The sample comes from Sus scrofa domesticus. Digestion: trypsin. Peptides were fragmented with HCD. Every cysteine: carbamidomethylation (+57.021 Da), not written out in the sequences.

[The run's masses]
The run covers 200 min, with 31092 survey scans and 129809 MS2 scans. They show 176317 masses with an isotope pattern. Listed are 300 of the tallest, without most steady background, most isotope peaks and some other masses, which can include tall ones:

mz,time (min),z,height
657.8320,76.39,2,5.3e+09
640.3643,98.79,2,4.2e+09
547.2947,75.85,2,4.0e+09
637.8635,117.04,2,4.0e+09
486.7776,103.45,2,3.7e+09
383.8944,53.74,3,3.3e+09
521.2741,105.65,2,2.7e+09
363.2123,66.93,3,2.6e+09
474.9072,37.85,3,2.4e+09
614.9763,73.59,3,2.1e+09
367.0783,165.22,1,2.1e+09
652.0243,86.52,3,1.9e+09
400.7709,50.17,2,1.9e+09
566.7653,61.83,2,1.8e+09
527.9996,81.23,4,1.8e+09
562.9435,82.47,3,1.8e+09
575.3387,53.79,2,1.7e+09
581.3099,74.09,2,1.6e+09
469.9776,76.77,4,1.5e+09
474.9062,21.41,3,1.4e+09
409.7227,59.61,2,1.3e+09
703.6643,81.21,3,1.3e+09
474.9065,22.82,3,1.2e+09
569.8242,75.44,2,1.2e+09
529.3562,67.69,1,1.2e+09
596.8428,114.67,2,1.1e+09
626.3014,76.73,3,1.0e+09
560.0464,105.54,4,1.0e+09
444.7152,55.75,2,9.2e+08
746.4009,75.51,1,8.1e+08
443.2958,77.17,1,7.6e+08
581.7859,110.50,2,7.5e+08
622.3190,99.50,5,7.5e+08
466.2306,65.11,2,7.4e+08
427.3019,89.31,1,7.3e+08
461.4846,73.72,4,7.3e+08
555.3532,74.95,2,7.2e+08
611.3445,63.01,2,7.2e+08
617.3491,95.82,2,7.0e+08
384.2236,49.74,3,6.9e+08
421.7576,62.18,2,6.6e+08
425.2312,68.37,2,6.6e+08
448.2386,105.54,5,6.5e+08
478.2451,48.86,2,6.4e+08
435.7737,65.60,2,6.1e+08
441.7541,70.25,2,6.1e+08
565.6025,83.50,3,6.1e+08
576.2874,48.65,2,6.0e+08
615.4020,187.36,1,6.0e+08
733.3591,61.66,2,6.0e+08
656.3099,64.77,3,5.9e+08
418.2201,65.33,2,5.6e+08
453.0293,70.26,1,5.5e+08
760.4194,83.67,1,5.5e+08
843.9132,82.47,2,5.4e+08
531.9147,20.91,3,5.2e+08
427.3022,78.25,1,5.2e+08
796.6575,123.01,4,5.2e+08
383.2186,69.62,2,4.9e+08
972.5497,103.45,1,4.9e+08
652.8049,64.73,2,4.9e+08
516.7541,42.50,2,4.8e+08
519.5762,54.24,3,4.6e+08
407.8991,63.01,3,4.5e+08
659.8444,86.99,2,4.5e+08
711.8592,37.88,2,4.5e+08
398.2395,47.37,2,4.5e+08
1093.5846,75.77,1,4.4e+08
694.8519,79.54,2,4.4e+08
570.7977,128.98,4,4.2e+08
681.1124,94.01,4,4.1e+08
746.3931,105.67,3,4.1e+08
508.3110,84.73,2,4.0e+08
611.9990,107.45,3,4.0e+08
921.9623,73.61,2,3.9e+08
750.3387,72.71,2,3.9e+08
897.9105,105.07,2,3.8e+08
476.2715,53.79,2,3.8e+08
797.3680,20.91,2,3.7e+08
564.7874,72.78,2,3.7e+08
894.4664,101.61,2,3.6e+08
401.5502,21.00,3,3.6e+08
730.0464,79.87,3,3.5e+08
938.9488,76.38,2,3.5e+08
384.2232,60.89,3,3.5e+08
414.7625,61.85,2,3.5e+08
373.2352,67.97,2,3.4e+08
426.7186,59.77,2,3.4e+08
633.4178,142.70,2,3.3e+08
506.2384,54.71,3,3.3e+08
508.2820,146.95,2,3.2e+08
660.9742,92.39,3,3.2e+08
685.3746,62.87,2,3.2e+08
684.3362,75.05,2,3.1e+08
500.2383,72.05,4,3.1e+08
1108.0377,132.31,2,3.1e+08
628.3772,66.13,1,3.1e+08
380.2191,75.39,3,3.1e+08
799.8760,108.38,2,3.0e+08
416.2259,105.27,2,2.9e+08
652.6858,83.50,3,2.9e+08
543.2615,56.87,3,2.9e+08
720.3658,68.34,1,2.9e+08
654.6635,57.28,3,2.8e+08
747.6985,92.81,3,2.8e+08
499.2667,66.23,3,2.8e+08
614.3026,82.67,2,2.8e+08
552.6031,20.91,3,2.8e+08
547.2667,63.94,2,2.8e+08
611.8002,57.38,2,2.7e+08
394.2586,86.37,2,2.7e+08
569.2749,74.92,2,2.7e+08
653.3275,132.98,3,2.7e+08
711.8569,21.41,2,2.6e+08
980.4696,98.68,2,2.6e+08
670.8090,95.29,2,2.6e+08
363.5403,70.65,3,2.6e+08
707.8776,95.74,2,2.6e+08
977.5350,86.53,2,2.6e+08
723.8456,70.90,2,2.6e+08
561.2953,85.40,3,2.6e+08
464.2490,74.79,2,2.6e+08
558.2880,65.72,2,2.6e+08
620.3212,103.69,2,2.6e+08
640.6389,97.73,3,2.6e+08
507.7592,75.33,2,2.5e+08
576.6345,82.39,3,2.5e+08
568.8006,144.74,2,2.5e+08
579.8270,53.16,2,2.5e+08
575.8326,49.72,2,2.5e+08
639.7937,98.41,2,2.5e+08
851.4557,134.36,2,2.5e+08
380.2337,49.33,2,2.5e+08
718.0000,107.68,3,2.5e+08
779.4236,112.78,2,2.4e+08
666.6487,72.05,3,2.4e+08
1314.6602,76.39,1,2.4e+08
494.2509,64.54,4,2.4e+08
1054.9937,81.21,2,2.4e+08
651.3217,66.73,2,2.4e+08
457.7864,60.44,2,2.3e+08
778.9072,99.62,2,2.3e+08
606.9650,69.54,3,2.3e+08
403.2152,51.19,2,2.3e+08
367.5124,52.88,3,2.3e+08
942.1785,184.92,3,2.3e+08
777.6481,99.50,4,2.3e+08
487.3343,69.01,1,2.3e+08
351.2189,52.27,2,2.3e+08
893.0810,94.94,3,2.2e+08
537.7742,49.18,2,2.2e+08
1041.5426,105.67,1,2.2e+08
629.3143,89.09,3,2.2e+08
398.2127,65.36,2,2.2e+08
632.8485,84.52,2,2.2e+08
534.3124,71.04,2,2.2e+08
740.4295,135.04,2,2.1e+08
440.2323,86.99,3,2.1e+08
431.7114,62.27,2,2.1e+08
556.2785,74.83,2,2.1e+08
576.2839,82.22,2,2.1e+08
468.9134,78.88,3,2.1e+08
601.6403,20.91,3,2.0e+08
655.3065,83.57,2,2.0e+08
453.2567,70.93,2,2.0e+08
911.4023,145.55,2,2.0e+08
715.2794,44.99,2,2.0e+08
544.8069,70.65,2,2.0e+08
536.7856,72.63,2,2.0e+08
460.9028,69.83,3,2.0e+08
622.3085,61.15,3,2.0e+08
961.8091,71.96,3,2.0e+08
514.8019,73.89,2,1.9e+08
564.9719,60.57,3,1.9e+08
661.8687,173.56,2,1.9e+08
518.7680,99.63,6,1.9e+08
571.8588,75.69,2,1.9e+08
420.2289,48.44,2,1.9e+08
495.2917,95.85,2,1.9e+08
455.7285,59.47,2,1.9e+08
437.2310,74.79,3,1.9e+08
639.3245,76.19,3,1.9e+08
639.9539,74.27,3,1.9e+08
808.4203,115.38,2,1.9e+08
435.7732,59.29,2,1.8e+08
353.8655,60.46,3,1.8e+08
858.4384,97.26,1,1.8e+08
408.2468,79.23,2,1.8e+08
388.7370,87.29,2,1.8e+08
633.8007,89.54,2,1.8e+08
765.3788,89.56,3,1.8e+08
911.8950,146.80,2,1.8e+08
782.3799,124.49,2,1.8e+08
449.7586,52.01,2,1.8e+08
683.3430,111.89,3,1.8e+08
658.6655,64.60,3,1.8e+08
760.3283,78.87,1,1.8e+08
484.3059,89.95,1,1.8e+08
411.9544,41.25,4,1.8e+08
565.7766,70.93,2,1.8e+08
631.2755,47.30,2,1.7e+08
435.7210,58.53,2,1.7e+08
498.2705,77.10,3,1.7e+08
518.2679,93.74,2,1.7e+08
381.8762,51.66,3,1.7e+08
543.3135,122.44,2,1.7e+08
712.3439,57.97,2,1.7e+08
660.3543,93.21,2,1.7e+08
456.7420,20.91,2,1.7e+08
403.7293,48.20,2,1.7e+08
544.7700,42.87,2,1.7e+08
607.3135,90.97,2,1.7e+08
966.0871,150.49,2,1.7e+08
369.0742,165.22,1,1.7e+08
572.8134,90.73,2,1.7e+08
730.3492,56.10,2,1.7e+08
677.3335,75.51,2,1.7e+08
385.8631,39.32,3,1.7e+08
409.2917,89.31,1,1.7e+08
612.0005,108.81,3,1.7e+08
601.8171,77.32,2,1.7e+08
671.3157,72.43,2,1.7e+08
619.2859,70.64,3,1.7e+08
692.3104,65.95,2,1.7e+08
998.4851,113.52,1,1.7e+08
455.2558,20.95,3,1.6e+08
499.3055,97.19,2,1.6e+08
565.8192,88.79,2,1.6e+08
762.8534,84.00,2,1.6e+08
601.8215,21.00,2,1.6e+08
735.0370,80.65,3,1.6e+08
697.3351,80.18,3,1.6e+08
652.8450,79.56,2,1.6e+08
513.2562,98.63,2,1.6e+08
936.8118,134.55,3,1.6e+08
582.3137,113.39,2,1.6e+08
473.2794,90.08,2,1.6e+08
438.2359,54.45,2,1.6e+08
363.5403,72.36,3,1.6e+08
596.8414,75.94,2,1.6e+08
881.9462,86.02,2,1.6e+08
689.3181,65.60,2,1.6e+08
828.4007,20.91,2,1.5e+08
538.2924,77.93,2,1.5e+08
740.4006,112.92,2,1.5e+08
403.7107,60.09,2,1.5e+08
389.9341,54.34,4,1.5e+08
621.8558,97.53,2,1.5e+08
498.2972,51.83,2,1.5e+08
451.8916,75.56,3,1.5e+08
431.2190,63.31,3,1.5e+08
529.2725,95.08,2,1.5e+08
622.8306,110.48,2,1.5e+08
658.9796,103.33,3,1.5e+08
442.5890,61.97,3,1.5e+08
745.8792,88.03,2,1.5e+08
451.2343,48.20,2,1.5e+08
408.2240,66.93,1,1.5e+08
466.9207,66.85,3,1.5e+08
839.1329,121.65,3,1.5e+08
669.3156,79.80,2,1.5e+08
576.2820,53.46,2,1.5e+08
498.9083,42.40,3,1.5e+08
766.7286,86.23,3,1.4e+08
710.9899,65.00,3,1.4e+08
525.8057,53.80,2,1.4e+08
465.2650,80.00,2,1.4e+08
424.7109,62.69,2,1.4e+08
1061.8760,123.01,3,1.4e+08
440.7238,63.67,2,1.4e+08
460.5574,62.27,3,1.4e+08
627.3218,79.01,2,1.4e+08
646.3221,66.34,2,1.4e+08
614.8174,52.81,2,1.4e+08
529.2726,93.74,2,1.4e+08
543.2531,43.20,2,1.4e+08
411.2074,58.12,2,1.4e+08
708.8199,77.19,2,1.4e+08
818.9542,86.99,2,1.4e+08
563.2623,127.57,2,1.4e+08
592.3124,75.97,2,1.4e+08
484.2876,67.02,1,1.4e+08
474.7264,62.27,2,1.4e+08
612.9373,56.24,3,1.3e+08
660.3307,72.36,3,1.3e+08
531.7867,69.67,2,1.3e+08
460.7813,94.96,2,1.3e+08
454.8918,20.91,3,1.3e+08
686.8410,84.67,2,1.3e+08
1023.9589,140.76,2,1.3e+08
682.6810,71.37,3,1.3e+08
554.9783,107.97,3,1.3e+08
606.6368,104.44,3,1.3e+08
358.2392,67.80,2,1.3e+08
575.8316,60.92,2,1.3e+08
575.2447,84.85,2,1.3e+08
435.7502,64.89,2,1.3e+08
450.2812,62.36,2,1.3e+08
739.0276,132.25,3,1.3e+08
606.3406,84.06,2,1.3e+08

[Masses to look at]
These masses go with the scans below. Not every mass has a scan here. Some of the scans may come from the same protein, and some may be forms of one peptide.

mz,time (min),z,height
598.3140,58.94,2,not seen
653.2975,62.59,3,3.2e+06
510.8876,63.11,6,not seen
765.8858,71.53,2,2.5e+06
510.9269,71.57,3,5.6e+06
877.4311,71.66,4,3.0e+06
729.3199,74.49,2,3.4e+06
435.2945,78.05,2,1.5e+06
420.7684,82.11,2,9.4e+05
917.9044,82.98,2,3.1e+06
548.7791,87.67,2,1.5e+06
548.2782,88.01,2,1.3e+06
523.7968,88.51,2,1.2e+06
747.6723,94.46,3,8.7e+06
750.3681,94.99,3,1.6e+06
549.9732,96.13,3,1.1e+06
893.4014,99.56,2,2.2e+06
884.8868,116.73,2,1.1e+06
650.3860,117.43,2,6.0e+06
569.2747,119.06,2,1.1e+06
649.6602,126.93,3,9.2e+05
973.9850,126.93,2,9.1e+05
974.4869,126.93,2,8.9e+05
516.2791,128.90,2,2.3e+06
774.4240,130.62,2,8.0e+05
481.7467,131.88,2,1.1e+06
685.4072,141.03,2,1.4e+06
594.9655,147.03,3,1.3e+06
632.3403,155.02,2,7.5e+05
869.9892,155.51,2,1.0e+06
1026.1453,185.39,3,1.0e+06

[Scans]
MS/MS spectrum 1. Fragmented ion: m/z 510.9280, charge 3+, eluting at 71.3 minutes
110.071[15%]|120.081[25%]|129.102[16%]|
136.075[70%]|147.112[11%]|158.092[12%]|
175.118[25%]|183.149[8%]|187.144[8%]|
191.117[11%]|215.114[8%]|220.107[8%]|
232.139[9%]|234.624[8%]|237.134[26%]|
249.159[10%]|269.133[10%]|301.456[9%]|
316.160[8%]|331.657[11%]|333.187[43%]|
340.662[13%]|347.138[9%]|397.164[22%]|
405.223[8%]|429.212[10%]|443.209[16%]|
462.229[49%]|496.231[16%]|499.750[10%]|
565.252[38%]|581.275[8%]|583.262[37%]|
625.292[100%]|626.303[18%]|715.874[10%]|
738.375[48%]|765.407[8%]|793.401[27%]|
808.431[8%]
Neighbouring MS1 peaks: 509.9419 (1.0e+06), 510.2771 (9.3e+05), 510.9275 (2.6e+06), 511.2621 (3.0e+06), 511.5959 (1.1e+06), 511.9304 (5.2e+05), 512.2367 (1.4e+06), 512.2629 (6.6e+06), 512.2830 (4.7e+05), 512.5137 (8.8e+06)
Peak identities: {"y5": 625.292, "immonium Y": 136.075, "y4": 462.229, "y6": 738.375, "y3": 333.187, "b5-H2O": 565.252, "b5": 583.262, "b7": 793.401, "b2": 237.134, "y1": 175.118, "b3": 397.164, "b4": 496.231, "immonium H": 110.071, "b6++": 340.662, "y1-NH3": 158.092, "b6-H2O++": 331.657, "int CVS": 347.138, "y2": 232.139, "y3-NH3": 316.160, "a7": 765.407, "y2-NH3": 215.114}
Shortlist: {"VHCVSPLLYETGR": "very strong, 99%"}
From: Sushi domain containing 2 (SUSD2, A0A4X1V3R3)

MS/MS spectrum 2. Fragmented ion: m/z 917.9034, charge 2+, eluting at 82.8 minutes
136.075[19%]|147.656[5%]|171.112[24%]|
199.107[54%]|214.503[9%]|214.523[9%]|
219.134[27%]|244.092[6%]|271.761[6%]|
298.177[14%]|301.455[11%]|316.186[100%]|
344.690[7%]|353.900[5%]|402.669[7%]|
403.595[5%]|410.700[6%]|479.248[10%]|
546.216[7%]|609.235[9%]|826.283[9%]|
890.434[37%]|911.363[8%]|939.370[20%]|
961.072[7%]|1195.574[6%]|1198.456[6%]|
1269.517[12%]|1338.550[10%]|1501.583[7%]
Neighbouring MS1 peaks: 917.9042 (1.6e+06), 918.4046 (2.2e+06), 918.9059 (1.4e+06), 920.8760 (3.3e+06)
Peak identities: {"y3": 316.186, "int PT": 199.107, "y2": 219.134, "int GI": 171.112, "b8": 939.370, "immonium Y": 136.075, "y3-H2O": 298.177, "b12": 1269.517, "y4": 479.248, "b13-H2O": 1338.550, "b7": 826.283, "b5": 609.235, "b2": 244.092}
Shortlist: {"DQNNHCGISTAASYPTV": "very strong, 99%"}
From: Procathepsin L (CTSL, Q28944)

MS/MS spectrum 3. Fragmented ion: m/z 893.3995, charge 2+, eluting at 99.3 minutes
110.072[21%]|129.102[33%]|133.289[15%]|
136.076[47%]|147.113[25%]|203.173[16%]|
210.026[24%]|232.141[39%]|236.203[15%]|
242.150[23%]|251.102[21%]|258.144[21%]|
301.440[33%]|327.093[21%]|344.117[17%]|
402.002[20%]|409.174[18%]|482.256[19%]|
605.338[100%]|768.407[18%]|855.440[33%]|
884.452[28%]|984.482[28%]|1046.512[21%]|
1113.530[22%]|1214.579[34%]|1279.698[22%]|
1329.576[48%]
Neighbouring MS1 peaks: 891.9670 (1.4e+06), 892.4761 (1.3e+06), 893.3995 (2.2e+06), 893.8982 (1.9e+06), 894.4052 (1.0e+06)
Peak identities: {"y5": 605.338, "y11": 1329.576, "immonium Y": 136.076, "y2": 232.141, "y10": 1214.579, "y7": 855.440, "y8": 984.482, "y9": 1113.530, "b4-NH3": 327.093, "int SY": 251.102, "y6": 768.407, "b4": 344.117}
Shortlist: {"DNGGLDTEESYPYLGR": "very strong, 99%"}
From: Procathepsin L (CTSL, Q28944)

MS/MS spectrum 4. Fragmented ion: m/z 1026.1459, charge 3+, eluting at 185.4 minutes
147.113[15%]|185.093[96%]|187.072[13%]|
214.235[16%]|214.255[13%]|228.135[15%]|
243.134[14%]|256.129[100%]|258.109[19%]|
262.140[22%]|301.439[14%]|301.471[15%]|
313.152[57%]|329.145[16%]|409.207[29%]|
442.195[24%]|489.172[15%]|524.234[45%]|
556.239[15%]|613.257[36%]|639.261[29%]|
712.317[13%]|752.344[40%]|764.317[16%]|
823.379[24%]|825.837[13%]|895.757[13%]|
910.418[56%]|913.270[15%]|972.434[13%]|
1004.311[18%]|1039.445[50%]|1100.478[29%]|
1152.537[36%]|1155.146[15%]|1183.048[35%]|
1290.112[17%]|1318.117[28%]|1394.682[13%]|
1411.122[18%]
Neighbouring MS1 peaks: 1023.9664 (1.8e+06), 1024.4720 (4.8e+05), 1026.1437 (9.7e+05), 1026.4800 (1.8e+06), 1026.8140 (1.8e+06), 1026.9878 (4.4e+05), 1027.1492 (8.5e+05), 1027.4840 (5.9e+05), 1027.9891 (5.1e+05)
Peak identities: {"b3": 256.129, "b2": 185.093, "b4": 313.152, "y8": 910.418, "y9": 1039.445, "y4": 524.234, "y6": 752.344, "b8": 613.257, "y10": 1152.537, "y21++": 1183.048, "y3": 409.207, "y5": 639.261, "y25++": 1318.117, "y7": 823.379, "b5": 442.195, "y2": 262.140, "int AGE": 258.109, "int AAGE": 329.145, "b7": 556.239, "y1": 147.113, "a3": 228.135, "int EL": 243.134, "int GE": 187.072, "b9": 712.317, "y12": 1394.682}
Shortlist: {"(+42.01)-AAAGEGGGVGAEADRELEELLESALDDFDK": "very strong, 99%"}
From: Peroxisomal biogenesis factor 19 (A0A8D0LHG3)

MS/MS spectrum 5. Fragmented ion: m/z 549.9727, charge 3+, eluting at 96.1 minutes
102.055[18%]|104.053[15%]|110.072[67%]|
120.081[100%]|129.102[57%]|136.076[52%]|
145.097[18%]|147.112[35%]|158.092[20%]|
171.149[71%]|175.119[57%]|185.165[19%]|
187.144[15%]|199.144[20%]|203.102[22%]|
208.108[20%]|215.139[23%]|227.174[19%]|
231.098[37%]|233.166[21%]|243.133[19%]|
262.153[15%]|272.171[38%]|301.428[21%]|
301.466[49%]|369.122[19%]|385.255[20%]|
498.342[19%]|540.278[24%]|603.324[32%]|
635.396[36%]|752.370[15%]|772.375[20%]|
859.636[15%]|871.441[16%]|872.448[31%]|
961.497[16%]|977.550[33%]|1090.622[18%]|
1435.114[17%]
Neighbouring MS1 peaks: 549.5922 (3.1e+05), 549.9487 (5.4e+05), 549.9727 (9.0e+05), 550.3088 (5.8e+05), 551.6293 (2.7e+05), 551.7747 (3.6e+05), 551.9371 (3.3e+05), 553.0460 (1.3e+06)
Peak identities: {"a2": 171.149, "immonium H": 110.072, "y1": 175.119, "y2": 272.171, "y5": 635.396, "y8": 977.550, "b2": 199.144, "y1-NH3": 158.092, "y3": 385.255, "y4": 498.342, "immonium E": 102.055}
Shortlist: {"VVTEELENVHILPR": "very strong, 99%"}
From: F-box protein 22 (FBXO22, A0A8D0ZGU5)

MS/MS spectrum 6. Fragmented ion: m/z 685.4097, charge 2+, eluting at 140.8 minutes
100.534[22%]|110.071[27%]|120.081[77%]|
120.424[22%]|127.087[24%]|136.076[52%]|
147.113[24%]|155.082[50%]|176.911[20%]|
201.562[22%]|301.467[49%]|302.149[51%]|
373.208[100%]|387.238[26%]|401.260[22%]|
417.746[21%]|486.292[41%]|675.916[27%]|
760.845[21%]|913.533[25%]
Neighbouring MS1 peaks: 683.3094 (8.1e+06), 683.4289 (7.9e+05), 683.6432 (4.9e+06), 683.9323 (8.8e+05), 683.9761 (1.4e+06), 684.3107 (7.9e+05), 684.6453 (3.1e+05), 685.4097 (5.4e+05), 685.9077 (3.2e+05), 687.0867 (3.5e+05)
Peak identities: {"y3": 373.208, "immonium F": 120.081, "b3": 302.149, "b2": 155.082, "y4": 486.292, "a2": 127.087, "y1": 147.113}
Shortlist: {"GPFLSVAVLLPEK": "moderate, 75%"}
From: Sushi domain containing 2 (SUSD2, A0A4X1V3R3), if the peptide is right

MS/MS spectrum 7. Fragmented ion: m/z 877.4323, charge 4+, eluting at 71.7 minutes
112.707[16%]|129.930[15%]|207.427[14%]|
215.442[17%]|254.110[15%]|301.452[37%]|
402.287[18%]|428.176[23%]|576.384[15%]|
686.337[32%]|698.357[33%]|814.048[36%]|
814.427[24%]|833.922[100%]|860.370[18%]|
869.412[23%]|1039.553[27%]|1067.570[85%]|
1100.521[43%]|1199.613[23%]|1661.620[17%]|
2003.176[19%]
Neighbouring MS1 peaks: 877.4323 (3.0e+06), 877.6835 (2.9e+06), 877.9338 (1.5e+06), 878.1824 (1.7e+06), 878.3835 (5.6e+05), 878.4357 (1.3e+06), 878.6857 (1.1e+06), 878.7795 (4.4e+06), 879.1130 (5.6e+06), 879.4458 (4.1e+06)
Peak identities: {"y17++": 833.922, "b10": 1067.570, "y11": 1100.521, "y26+++": 814.048, "y14++": 698.357, "y6": 686.337, "a10": 1039.553, "y7": 814.427, "y12": 1199.613, "int PGTGD": 428.176}
Shortlist: {"IPVRPQMSASPGTGDSSTAPSSPVVGGGDKPGVEER": "weak, 60%"}
From: Extended synaptotagmin-2 (A0A8D0Q8J8), if the peptide is right

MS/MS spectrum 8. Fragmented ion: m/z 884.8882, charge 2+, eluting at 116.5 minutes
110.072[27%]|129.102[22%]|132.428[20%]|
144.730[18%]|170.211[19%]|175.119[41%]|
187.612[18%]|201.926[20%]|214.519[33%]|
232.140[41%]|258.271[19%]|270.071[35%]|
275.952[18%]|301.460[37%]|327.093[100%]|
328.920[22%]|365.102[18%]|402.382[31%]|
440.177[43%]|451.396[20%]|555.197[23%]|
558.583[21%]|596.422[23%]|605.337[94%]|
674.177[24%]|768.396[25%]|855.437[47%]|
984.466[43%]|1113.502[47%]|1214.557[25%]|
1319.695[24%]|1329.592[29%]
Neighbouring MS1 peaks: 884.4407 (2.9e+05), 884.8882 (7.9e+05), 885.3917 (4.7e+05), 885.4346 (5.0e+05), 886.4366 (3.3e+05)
Compared with scan 3, the neutral mass is about 17.02 Da lighter. Shared peaks include scan 3's y2, y5, y6, y7, y8, y10 and y11. Moved by the same mass: that scan's b4 to 327.093.
Peak identities: {"b4": 327.093, "y5": 605.337, "y9": 1113.502, "y7": 855.437, "y8": 984.466, "b5": 440.177, "y1": 175.119, "y2": 232.140, "b3": 270.071, "y11": 1329.592, "y10": 1214.557, "y6": 768.396, "b6": 555.197}
Shortlist: {"DN(-17.03)GGLDTEESYPYLGR": "moderate, 70%"}
From: Procathepsin L (CTSL, Q28944), if the peptide is right

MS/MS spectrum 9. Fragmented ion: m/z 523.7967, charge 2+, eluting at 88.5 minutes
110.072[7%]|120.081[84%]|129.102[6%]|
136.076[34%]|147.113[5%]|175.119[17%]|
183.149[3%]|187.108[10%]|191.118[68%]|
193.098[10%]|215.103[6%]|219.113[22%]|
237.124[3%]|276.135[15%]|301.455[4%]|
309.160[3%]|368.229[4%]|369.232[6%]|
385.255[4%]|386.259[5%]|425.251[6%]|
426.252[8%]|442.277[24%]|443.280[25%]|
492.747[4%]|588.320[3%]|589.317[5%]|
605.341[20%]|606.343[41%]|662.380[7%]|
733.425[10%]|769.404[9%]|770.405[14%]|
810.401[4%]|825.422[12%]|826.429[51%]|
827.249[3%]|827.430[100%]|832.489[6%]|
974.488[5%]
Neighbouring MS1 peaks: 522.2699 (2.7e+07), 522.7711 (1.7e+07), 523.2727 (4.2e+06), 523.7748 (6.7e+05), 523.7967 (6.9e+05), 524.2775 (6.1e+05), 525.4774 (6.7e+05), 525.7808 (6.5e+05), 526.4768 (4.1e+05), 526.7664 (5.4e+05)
Peak identities: {"y1": 175.119, "a2": 187.108, "y7": 733.425, "y6": 662.380, "y8": 832.489, "b2": 215.103}
Shortlist: {"DVVASLVSTR": "strong, 90%"}
From: Neogenin (NEO1, A0A4X1TKD7)
Further peaks fit a co-eluting peptide: AFGYYGPLR/2 at m/z 522.27, with b2 219.113, b3 276.135, y3 385.255, y4 442.277, y5 605.341, y7 825.422

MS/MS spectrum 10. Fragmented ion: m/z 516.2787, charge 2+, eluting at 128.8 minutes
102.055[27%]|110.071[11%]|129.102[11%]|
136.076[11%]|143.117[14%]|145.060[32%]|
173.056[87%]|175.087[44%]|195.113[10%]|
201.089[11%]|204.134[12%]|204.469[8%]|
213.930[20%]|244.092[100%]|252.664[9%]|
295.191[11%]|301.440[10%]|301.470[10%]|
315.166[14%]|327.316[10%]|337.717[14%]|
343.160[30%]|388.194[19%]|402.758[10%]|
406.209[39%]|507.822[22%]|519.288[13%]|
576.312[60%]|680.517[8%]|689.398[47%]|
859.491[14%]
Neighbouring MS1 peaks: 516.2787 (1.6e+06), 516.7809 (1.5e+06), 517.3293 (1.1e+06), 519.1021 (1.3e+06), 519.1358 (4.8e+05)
Peak identities: nothing assigned
Shortlist: no confident match

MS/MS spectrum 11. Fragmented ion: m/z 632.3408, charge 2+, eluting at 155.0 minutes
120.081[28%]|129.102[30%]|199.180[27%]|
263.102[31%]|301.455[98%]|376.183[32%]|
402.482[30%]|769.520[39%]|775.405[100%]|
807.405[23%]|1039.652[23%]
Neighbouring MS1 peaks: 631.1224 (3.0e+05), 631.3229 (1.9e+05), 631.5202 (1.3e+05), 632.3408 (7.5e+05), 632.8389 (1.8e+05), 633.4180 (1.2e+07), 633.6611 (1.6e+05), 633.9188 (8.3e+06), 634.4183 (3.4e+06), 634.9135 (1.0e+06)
Peak identities: {"y7": 775.405, "b3": 376.183, "b2": 263.102, "immonium F": 120.081}
Shortlist: {"FDLIPFDALGR": "strong, 90%"}
From: C2 domain-containing protein (A0A8D0QGC3)

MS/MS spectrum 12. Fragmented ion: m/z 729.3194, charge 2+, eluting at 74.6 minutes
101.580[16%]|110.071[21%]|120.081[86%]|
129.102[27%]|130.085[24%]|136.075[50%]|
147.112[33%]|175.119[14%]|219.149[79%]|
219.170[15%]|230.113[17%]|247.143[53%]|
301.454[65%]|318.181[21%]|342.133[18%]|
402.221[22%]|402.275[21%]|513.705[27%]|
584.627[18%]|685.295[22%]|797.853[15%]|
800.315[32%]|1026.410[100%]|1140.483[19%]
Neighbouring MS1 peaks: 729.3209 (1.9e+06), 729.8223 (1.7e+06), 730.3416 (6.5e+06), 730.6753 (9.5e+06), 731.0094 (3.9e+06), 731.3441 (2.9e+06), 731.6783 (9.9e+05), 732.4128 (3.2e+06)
Peak identities: {"y9": 1026.410, "immonium F": 120.081, "a2": 219.149, "b2": 247.143, "y1": 147.112, "y7": 800.315, "y9++": 513.705, "y1-H2O": 129.102, "y1-NH3": 130.085, "y6": 685.295, "b3": 318.181, "y10": 1140.483}
Shortlist: {"VFANPEDCSSFGK": "very strong, 99%"}
From: Microsomal glutathione S-transferase 1 (MGST1, P79382)

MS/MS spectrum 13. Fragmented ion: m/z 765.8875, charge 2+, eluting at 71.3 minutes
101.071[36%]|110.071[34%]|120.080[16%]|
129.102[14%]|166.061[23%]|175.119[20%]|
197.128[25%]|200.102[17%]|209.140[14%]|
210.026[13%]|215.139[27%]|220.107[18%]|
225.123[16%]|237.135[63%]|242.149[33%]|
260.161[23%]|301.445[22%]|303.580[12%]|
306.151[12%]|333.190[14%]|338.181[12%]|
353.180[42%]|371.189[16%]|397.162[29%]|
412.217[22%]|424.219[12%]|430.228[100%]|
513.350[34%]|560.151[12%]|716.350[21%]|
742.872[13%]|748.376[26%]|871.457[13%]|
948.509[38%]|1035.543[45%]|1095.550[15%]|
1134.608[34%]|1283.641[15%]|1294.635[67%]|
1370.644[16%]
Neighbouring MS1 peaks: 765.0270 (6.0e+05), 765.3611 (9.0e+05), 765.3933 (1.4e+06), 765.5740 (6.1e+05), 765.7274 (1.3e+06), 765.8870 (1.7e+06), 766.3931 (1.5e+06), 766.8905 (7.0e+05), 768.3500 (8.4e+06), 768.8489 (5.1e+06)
The same neutral mass as scan 1, at another charge and at about the same time. Recurring here: scan 1's b2, b3, y1 and y3.
Peak identities: {"y11": 1294.635, "b2": 237.135, "y9": 1035.543, "y8": 948.509, "y10": 1134.608, "immonium H": 110.071, "b3": 397.162, "y12++": 716.350, "y1": 175.119, "y3": 333.190, "a2": 209.140}
Shortlist: {"VHCVSPLLYETGR": "very strong, 99%"}
From: Sushi domain containing 2 (SUSD2, A0A4X1V3R3)

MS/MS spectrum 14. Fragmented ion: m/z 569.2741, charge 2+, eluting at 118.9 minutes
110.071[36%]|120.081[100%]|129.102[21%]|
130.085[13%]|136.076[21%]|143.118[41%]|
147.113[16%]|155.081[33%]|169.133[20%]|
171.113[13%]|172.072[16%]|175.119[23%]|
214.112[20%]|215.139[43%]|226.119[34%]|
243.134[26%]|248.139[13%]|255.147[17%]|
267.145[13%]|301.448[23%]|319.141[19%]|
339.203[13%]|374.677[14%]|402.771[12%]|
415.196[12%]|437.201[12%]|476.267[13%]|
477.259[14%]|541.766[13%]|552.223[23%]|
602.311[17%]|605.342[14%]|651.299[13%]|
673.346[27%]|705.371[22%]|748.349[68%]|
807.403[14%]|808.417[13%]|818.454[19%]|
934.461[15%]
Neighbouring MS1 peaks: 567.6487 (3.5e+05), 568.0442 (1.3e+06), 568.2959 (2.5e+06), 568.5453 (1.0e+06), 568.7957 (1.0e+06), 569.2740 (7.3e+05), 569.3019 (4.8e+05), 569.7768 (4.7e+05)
Peak identities: {"immonium F": 120.081, "y6": 748.349, "a2": 215.139, "b2": 243.134, "y4": 552.223, "y1": 175.119, "y6++": 374.677, "y5": 651.299, "y3": 437.201}
Shortlist: {"ELFPVDMMR": "very strong, 99%"}
From: Isobutyryl-CoA dehydrogenase, mitochondrial (ACAD8, A0A8D1D2P2)

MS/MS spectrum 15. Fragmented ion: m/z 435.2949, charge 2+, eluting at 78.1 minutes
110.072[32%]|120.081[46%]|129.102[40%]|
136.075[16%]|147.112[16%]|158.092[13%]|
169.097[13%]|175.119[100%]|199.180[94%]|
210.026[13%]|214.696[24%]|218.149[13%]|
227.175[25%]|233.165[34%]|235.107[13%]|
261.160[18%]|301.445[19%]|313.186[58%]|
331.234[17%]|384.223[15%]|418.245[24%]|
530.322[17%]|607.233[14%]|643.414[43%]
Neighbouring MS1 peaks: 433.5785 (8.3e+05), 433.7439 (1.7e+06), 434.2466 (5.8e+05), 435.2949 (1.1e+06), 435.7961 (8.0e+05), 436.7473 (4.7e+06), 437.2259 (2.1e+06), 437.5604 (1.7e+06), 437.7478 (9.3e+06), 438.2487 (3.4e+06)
Peak identities: {"a2": 199.180, "int IAQ": 313.186, "y6": 643.414, "y1-H2O": 129.102, "b2": 227.175, "y3": 331.234, "y1": 147.112, "int AQIA": 384.223, "y2": 218.149}
Shortlist: {"LIIAQIAK": "moderate, 80%", "ILQAIALK": "very weak, 15%"}
More than one sequence is compatible with the scan.
From: Biotinidase (BTD, A0A0B8RZQ6), if the peptide is right

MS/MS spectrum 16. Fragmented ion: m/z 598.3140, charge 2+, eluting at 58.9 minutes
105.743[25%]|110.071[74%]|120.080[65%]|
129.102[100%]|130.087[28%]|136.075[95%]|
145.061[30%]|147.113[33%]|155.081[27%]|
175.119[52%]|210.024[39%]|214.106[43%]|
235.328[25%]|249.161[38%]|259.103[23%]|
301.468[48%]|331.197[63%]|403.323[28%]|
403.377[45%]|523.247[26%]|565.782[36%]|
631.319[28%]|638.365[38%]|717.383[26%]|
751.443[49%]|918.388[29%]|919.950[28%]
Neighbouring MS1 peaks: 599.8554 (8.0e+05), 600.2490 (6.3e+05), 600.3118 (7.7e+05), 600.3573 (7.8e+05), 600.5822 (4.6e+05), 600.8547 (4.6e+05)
Peak identities: {"y1-H2O": 129.102, "immonium H": 110.071, "y3": 331.197, "y7": 751.443, "y6": 638.365, "y1": 147.113, "b2": 145.061, "y1-NH3": 130.087, "b3": 259.103}
Shortlist: {"SGNWLAVHPSK": "very strong, 99%"}
From: Sushi domain containing 2 (SUSD2, A0A4X1V3R3)

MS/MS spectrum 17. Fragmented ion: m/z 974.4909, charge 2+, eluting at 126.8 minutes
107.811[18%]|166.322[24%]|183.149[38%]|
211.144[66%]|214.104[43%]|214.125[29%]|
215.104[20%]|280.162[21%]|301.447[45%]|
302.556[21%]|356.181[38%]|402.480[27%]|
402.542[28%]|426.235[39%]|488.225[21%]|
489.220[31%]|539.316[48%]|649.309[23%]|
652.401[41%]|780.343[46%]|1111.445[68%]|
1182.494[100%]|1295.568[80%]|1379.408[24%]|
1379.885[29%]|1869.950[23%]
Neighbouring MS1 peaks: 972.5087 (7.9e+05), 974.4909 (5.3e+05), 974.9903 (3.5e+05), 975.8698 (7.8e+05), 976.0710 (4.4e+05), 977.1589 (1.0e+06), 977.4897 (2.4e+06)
Peak identities: {"y10": 1182.494, "y11": 1295.568, "y9": 1111.445, "b2": 211.144, "b5": 539.316, "y6": 780.343, "b6": 652.401, "int PLSQ": 426.235, "a2": 183.149, "y5": 649.309}
Shortlist: {"IPLSQLLASEDMTMNQR with an M+1 precursor": "strong, 90%"}
From: Extended synaptotagmin-2 (A0A8D0Q8J8)

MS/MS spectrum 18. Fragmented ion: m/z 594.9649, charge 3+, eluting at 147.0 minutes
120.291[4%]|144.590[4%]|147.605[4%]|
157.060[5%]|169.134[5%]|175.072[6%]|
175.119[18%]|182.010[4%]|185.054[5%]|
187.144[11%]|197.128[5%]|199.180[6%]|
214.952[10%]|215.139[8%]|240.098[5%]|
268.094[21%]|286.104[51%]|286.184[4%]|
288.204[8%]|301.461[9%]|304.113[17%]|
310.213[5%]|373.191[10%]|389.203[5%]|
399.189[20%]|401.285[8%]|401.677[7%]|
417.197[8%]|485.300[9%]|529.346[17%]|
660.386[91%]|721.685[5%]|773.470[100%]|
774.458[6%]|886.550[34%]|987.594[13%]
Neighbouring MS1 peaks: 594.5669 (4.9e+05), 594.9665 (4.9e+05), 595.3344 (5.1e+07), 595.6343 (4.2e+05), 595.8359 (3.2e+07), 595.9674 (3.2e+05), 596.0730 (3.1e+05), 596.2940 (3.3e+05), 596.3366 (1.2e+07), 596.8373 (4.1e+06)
Peak identities: nothing assigned
Shortlist: no confident match

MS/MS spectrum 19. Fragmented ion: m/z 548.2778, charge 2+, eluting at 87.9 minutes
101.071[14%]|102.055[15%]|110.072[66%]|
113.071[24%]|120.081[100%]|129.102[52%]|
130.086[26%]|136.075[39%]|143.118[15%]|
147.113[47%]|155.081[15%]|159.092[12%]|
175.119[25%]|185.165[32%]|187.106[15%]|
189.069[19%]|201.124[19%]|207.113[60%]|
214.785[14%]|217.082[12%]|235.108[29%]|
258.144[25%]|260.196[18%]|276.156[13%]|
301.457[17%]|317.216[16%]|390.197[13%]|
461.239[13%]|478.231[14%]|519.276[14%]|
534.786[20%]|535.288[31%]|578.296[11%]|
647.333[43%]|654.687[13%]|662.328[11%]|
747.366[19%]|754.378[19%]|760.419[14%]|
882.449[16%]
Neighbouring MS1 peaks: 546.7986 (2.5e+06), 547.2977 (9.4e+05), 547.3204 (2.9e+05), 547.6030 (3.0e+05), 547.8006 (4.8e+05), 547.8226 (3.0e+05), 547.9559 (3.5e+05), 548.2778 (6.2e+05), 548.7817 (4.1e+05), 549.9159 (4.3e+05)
Peak identities: {"immonium F": 120.081, "y1-H2O": 129.102, "y1": 147.113, "y7": 647.333, "y1-NH3": 130.086, "int SVA": 258.144, "b2": 189.069, "y8": 760.419, "y5": 461.239, "y4": 390.197}
Shortlist: {"GMFLSVAAGDK": "very strong, 99%"}
From: Sushi domain containing 2 (SUSD2, A0A4X1V3R3)

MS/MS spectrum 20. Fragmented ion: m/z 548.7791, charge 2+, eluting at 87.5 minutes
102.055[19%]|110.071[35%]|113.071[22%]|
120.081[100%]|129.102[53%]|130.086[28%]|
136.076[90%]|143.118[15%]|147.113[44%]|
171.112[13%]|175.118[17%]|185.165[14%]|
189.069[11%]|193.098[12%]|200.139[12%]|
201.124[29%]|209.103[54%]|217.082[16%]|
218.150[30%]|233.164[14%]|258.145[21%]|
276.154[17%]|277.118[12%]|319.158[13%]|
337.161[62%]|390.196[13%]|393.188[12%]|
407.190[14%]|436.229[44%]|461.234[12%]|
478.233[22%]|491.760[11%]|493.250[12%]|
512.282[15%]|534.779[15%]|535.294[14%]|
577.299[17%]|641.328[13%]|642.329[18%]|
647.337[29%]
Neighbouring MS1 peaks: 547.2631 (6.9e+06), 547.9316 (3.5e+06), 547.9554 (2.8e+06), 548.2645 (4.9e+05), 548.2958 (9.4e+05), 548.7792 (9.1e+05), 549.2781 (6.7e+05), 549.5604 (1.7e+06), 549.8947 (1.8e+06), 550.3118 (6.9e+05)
Peak identities: {"immonium F": 120.081, "y1-H2O": 129.102, "y1": 147.113, "y7": 647.337, "y1-NH3": 130.086, "int SVA": 258.145, "y3": 319.158, "y4": 390.196, "y5": 461.234, "b2": 189.069}
Shortlist: {"GMFLSVAAGDK with an M+1 precursor": "very strong, 99%"}
From: Sushi domain containing 2 (SUSD2, A0A4X1V3R3)

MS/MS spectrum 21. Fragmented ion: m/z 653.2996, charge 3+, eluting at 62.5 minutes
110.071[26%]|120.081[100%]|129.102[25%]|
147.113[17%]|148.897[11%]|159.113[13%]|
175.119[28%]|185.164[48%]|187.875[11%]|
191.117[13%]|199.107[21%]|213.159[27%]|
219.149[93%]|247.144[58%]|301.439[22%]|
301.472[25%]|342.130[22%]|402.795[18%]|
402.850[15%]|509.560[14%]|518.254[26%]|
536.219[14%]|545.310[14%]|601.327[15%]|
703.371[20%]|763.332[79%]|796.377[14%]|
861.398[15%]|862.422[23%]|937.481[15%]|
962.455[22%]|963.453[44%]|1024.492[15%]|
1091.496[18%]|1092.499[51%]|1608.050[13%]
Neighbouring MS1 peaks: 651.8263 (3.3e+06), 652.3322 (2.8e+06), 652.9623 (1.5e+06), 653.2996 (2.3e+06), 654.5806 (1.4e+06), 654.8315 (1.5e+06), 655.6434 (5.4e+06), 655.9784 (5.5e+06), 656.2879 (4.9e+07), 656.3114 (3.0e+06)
Peak identities: {"immonium F": 120.081, "a2": 219.149, "y14++": 763.332, "b2": 247.144, "y5": 518.254, "y1-H2O": 129.102, "int PED": 342.130, "y7": 703.371, "y1": 147.113, "y10": 1024.492, "y9": 937.481}
Shortlist: {"VFANPEDCSSFGKGENAK with an M+1 precursor": "strong, 90%"}
From: Microsomal glutathione S-transferase 1 (MGST1, P79382)

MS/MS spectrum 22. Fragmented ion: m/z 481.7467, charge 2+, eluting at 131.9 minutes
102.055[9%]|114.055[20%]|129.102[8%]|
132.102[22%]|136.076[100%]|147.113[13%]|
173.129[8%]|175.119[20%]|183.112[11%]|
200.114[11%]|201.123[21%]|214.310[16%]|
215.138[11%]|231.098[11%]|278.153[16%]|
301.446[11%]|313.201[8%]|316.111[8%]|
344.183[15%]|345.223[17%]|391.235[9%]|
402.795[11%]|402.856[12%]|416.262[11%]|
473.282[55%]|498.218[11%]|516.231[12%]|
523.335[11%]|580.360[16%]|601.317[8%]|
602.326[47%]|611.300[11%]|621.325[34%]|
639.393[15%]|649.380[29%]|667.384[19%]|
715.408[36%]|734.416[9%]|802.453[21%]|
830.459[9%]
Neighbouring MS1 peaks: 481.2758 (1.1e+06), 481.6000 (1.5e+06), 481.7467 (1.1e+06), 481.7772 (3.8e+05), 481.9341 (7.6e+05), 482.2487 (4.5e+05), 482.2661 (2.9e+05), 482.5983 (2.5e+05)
Peak identities: {"y5": 621.325, "b1": 114.055, "y2": 278.153, "y1": 147.113, "y3": 391.235, "y6": 734.416, "immonium E": 102.055, "y1-H2O": 129.102}
Shortlist: {"(+42.01)-ADLTELMK": "strong, 90%"}
From: Microsomal glutathione S-transferase 1 (MGST1, P79382)

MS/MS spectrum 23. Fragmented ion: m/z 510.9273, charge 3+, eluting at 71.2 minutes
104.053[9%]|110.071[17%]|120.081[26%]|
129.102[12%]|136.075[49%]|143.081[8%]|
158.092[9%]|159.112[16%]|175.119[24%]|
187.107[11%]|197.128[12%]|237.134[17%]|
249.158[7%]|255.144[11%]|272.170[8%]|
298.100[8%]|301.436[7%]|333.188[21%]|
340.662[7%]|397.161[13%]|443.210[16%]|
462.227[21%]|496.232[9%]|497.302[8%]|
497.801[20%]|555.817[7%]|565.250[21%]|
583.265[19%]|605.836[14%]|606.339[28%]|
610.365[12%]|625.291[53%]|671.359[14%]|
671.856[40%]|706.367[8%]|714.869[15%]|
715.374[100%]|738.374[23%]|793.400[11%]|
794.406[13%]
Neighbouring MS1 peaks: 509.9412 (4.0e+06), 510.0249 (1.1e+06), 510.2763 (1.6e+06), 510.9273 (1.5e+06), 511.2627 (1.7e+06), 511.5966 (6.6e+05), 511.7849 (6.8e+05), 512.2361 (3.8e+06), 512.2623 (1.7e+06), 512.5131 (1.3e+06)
Same neutral mass as scan 13, in a different charge state and at about the same time. Shared peaks include scan 13's b2, b3, y1 and y3.
Peak identities: {"y5": 625.291, "immonium Y": 136.075, "y1": 175.119, "y6": 738.374, "y3": 333.188, "b5-H2O": 565.250, "y4": 462.227, "b5": 583.265, "immonium H": 110.071, "b2": 237.134, "int VS-CO": 159.112, "b3": 397.161, "int VS": 187.107, "b7": 793.400, "y1-NH3": 158.092, "b4": 496.232, "b6++": 340.662}
Shortlist: {"VHCVSPLLYETGR": "very strong, 99%"}
From: Sushi domain containing 2 (SUSD2, A0A4X1V3R3)

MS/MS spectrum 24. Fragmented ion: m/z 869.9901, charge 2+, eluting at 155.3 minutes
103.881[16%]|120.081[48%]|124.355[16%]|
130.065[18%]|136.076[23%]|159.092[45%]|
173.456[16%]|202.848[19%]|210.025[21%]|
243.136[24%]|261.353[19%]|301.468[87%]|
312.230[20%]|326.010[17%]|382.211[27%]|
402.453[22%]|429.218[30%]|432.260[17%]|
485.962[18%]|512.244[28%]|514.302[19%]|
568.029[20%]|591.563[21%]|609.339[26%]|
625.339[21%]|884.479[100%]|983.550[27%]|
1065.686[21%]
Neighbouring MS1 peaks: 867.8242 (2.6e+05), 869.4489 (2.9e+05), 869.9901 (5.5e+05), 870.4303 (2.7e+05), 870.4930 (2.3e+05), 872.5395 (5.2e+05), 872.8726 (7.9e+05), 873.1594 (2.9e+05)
Peak identities: {"y8": 884.479, "immonium W": 159.092, "b3": 429.218, "int VPNA": 382.211, "y9": 983.550, "int PNAVNL": 609.339, "b2": 243.136, "b5-H2O": 625.339, "int WLTL": 514.302}
Shortlist: {"LEWLTLVPNAVNLEK": "strong, 90%"}
From: Extended synaptotagmin-2 (A0A8D0Q8J8)

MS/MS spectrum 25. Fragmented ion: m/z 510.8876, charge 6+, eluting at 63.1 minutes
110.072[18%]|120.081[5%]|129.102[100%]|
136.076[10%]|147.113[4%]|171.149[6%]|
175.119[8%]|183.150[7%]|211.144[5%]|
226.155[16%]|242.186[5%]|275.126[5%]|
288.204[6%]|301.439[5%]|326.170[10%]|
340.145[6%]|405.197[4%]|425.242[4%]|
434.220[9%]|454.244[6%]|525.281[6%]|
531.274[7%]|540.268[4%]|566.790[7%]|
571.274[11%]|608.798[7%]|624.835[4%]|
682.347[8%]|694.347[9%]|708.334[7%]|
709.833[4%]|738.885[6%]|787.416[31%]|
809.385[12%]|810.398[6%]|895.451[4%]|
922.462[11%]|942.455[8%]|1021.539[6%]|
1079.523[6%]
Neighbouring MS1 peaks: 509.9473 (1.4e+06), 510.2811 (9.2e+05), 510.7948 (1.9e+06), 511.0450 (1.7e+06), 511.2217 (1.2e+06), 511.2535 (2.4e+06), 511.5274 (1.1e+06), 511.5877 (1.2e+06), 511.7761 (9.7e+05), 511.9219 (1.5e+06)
Peak identities: {"immonium H": 110.072, "y4": 571.274, "immonium Y": 136.076, "y3": 434.220, "y1": 175.119, "immonium F": 120.081, "y8": 895.451}
Shortlist: {"FHTDYGCDVEHGSVCTYHPGAVHCVR": "weak, 60%"}
From: Sushi domain containing 2 (SUSD2, A0A4X1V3R3), if the peptide is right

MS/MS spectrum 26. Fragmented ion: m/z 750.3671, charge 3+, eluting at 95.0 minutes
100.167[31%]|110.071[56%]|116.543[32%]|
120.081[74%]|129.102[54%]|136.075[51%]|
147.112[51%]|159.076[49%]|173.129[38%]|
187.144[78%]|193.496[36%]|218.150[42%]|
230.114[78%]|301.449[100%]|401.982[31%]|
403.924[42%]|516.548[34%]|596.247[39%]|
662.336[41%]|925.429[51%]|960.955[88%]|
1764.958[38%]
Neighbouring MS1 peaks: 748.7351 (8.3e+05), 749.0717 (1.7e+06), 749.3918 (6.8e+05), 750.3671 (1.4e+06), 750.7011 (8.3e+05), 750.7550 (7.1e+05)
Peak identities: {"y17++": 960.955, "b3": 230.114, "y1-H2O": 129.102, "y1": 147.112, "y16++": 925.429, "b2": 159.076, "y2": 218.150, "y5": 596.247}
Shortlist: {"SAAVALQEEREDAVALCSMAK": "strong, 90%"}
From: Isobutyryl-CoA dehydrogenase, mitochondrial (ACAD8, A0A8D1D2P2)

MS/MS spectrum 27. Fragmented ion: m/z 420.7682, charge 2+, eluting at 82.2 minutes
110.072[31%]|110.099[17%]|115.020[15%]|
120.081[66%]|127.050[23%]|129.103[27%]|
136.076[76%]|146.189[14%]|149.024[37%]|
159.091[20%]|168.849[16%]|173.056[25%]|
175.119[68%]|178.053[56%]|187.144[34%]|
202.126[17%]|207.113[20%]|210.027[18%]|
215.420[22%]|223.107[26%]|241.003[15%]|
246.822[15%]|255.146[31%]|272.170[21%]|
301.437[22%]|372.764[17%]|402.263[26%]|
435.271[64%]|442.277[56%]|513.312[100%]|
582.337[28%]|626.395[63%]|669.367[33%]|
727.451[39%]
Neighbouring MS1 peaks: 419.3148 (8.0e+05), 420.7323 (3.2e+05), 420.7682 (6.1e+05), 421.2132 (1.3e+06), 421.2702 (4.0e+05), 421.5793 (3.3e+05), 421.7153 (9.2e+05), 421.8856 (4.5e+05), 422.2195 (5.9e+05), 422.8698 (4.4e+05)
Peak identities: {"y5": 513.312, "y1": 175.119, "y6": 626.395, "y4": 442.277, "y7": 727.451, "a2": 187.144, "y2-NH3": 255.146, "y2": 272.170}
Shortlist: {"LTIAGLPR": "very strong, 99%"}
From: Neogenin (NEO1, A0A4X1TKD7)

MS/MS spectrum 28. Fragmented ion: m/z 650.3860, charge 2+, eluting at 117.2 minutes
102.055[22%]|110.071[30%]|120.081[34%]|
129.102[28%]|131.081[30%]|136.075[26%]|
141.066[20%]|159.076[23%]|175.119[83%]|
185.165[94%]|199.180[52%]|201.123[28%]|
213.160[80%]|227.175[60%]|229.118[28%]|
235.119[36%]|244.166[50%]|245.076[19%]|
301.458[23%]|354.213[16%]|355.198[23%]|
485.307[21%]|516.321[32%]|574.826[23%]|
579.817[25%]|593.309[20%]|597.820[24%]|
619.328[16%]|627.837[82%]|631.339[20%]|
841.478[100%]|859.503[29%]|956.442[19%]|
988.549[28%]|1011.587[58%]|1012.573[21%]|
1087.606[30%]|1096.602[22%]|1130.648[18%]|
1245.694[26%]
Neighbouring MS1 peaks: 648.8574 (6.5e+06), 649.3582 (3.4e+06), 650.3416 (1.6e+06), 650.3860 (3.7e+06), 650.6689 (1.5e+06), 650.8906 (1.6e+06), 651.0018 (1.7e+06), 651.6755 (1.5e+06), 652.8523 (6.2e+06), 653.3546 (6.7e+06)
Peak identities: {"a2": 185.165, "b2": 213.160, "y2": 244.166, "immonium F": 120.081, "y9": 1087.606, "y7": 859.503, "y1-H2O": 129.102, "y8": 988.549, "y3-NH3": 355.198, "immonium E": 102.055, "y4": 485.307, "y3-H2O": 354.213}
Shortlist: {"VLVENFLLQPK": "very strong, 99%"}
From: Sushi domain containing 2 (SUSD2, A0A4X1V3R3)
Further peaks fit a co-eluting peptide: GTEDITSPHGIPLDLLDR/3 at m/z 650.33, with b2 159.076, y1 175.119, y5 631.339, y7 841.478, y9 1011.587, y11 1245.694

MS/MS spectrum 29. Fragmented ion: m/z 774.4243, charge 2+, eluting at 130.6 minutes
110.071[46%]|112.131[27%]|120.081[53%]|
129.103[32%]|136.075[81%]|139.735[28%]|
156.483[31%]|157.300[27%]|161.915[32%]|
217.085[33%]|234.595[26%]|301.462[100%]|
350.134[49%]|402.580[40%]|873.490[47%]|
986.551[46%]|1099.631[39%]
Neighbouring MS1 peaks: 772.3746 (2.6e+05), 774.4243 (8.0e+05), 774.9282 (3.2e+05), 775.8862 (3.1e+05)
Peak identities: {"immonium Y": 136.075, "b3": 350.134, "y8": 873.490, "y9": 986.551, "y10": 1099.631}
Shortlist: {"GEYVLLEAGLTNLR": "strong, 90%"}
From: Sushi domain containing 2 (SUSD2, A0A4X1V3R3)

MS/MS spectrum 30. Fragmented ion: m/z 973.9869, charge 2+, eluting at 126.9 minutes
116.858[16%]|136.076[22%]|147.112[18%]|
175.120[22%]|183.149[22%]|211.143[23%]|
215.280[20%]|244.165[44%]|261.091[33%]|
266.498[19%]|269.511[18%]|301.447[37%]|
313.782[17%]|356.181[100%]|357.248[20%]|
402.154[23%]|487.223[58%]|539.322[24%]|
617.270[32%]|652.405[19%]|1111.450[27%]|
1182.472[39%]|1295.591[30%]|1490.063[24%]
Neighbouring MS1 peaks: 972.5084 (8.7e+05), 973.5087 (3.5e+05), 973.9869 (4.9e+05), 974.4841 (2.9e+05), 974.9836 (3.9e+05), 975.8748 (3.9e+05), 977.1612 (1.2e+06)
Peak identities: {"y10": 1182.472, "y11": 1295.591, "y9": 1111.450, "b5": 539.322, "b2": 211.143, "a2": 183.149, "y1": 175.120, "b6": 652.405}
Shortlist: {"IPLSQLLASEDMTMNQR": "strong, 90%"}
From: Extended synaptotagmin-2 (A0A8D0Q8J8)

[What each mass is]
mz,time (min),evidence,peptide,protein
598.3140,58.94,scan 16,SGNWLAVHPSK,SUSD2
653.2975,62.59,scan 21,VFANPEDCSSFGKGENAK with an M+1 precursor,MGST1
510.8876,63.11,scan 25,FHTDYGCDVEHGSVCTYHPGAVHCVR (uncertain),"SUSD2, if the peptide is right"
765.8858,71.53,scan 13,VHCVSPLLYETGR,SUSD2
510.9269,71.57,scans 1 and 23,VHCVSPLLYETGR,SUSD2
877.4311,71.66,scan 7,IPVRPQMSASPGTGDSSTAPSSPVVGGGDKPGVEER (uncertain),"Extended synaptotagmin-2 (A0A8D0Q8J8), if the peptide is right"
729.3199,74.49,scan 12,VFANPEDCSSFGK,MGST1
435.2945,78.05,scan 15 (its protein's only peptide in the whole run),LIIAQIAK (uncertain),"BTD, if the peptide is right (rests on one peptide)"
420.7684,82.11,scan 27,LTIAGLPR,NEO1
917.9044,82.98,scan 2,DQNNHCGISTAASYPTV,CTSL
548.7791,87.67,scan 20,GMFLSVAAGDK with an M+1 precursor,SUSD2
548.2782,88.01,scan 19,GMFLSVAAGDK,SUSD2
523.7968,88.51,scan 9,DVVASLVSTR,NEO1
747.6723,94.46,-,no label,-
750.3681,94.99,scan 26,SAAVALQEEREDAVALCSMAK,ACAD8
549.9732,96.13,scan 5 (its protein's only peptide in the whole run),VVTEELENVHILPR,FBXO22 (rests on one peptide)
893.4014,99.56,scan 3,DNGGLDTEESYPYLGR,CTSL
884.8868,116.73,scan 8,DN(-17.03)GGLDTEESYPYLGR (uncertain),"CTSL, if the peptide is right"
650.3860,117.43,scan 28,VLVENFLLQPK,SUSD2
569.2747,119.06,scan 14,ELFPVDMMR,ACAD8
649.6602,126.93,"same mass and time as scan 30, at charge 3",IPLSQLLASEDMTMNQR,Extended synaptotagmin-2 (A0A8D0Q8J8)
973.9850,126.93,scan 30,IPLSQLLASEDMTMNQR,Extended synaptotagmin-2 (A0A8D0Q8J8)
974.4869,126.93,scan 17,IPLSQLLASEDMTMNQR with an M+1 precursor,Extended synaptotagmin-2 (A0A8D0Q8J8)
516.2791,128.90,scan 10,no label,-
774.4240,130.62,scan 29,GEYVLLEAGLTNLR,SUSD2
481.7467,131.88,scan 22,(+42.01)-ADLTELMK,MGST1
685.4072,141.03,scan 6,GPFLSVAVLLPEK (uncertain),"SUSD2, if the peptide is right"
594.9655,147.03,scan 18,no label,-
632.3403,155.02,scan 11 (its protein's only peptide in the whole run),FDLIPFDALGR,C2 domain-containing protein (A0A8D0QGC3) (rests on one peptide)
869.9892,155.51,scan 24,LEWLTLVPNAVNLEK,Extended synaptotagmin-2 (A0A8D0Q8J8)
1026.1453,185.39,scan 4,(+42.01)-AAAGEGGGVGAEADRELEELLESALDDFDK,Peroxisomal biogenesis factor 19 (A0A8D0LHG3)

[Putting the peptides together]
- Scans 1, 13, 16, 19, 20, 23, 28 and 29: 5 peptides of Sushi domain containing 2 (SUSD2, A0A4X1V3R3). These scans cover residues 133-145, 161-171, 489-502, 569-579 and 667-677 of its 843 residues. Scans 6 and 25 may belong here too.
- Scans 2 and 3: 2 peptides of Procathepsin L (CTSL, Q28944). These scans cover residues 192-207 and 318-334 of its 334 residues. Scan 8 may belong here too.
- Scans 9 and 27: 2 peptides of Neogenin (NEO1, A0A4X1TKD7). These scans cover residues 146-153 and 464-473 of its 1465 residues.
- Scans 12, 21 and 22: 3 peptides of Microsomal glutathione S-transferase 1 (MGST1, P79382). These scans cover residues 2-9 and 43-60 of its 155 residues.
- Scans 14 and 26: 2 peptides of Isobutyryl-CoA dehydrogenase, mitochondrial (ACAD8, A0A8D1D2P2). These scans cover residues 71-79 and 332-352 of its 412 residues.
- Scans 17, 24 and 30: 2 peptides of Extended synaptotagmin-2 (A0A8D0Q8J8). These scans cover residues 503-517 and 618-634 of its 925 residues. Scan 7 may belong here too.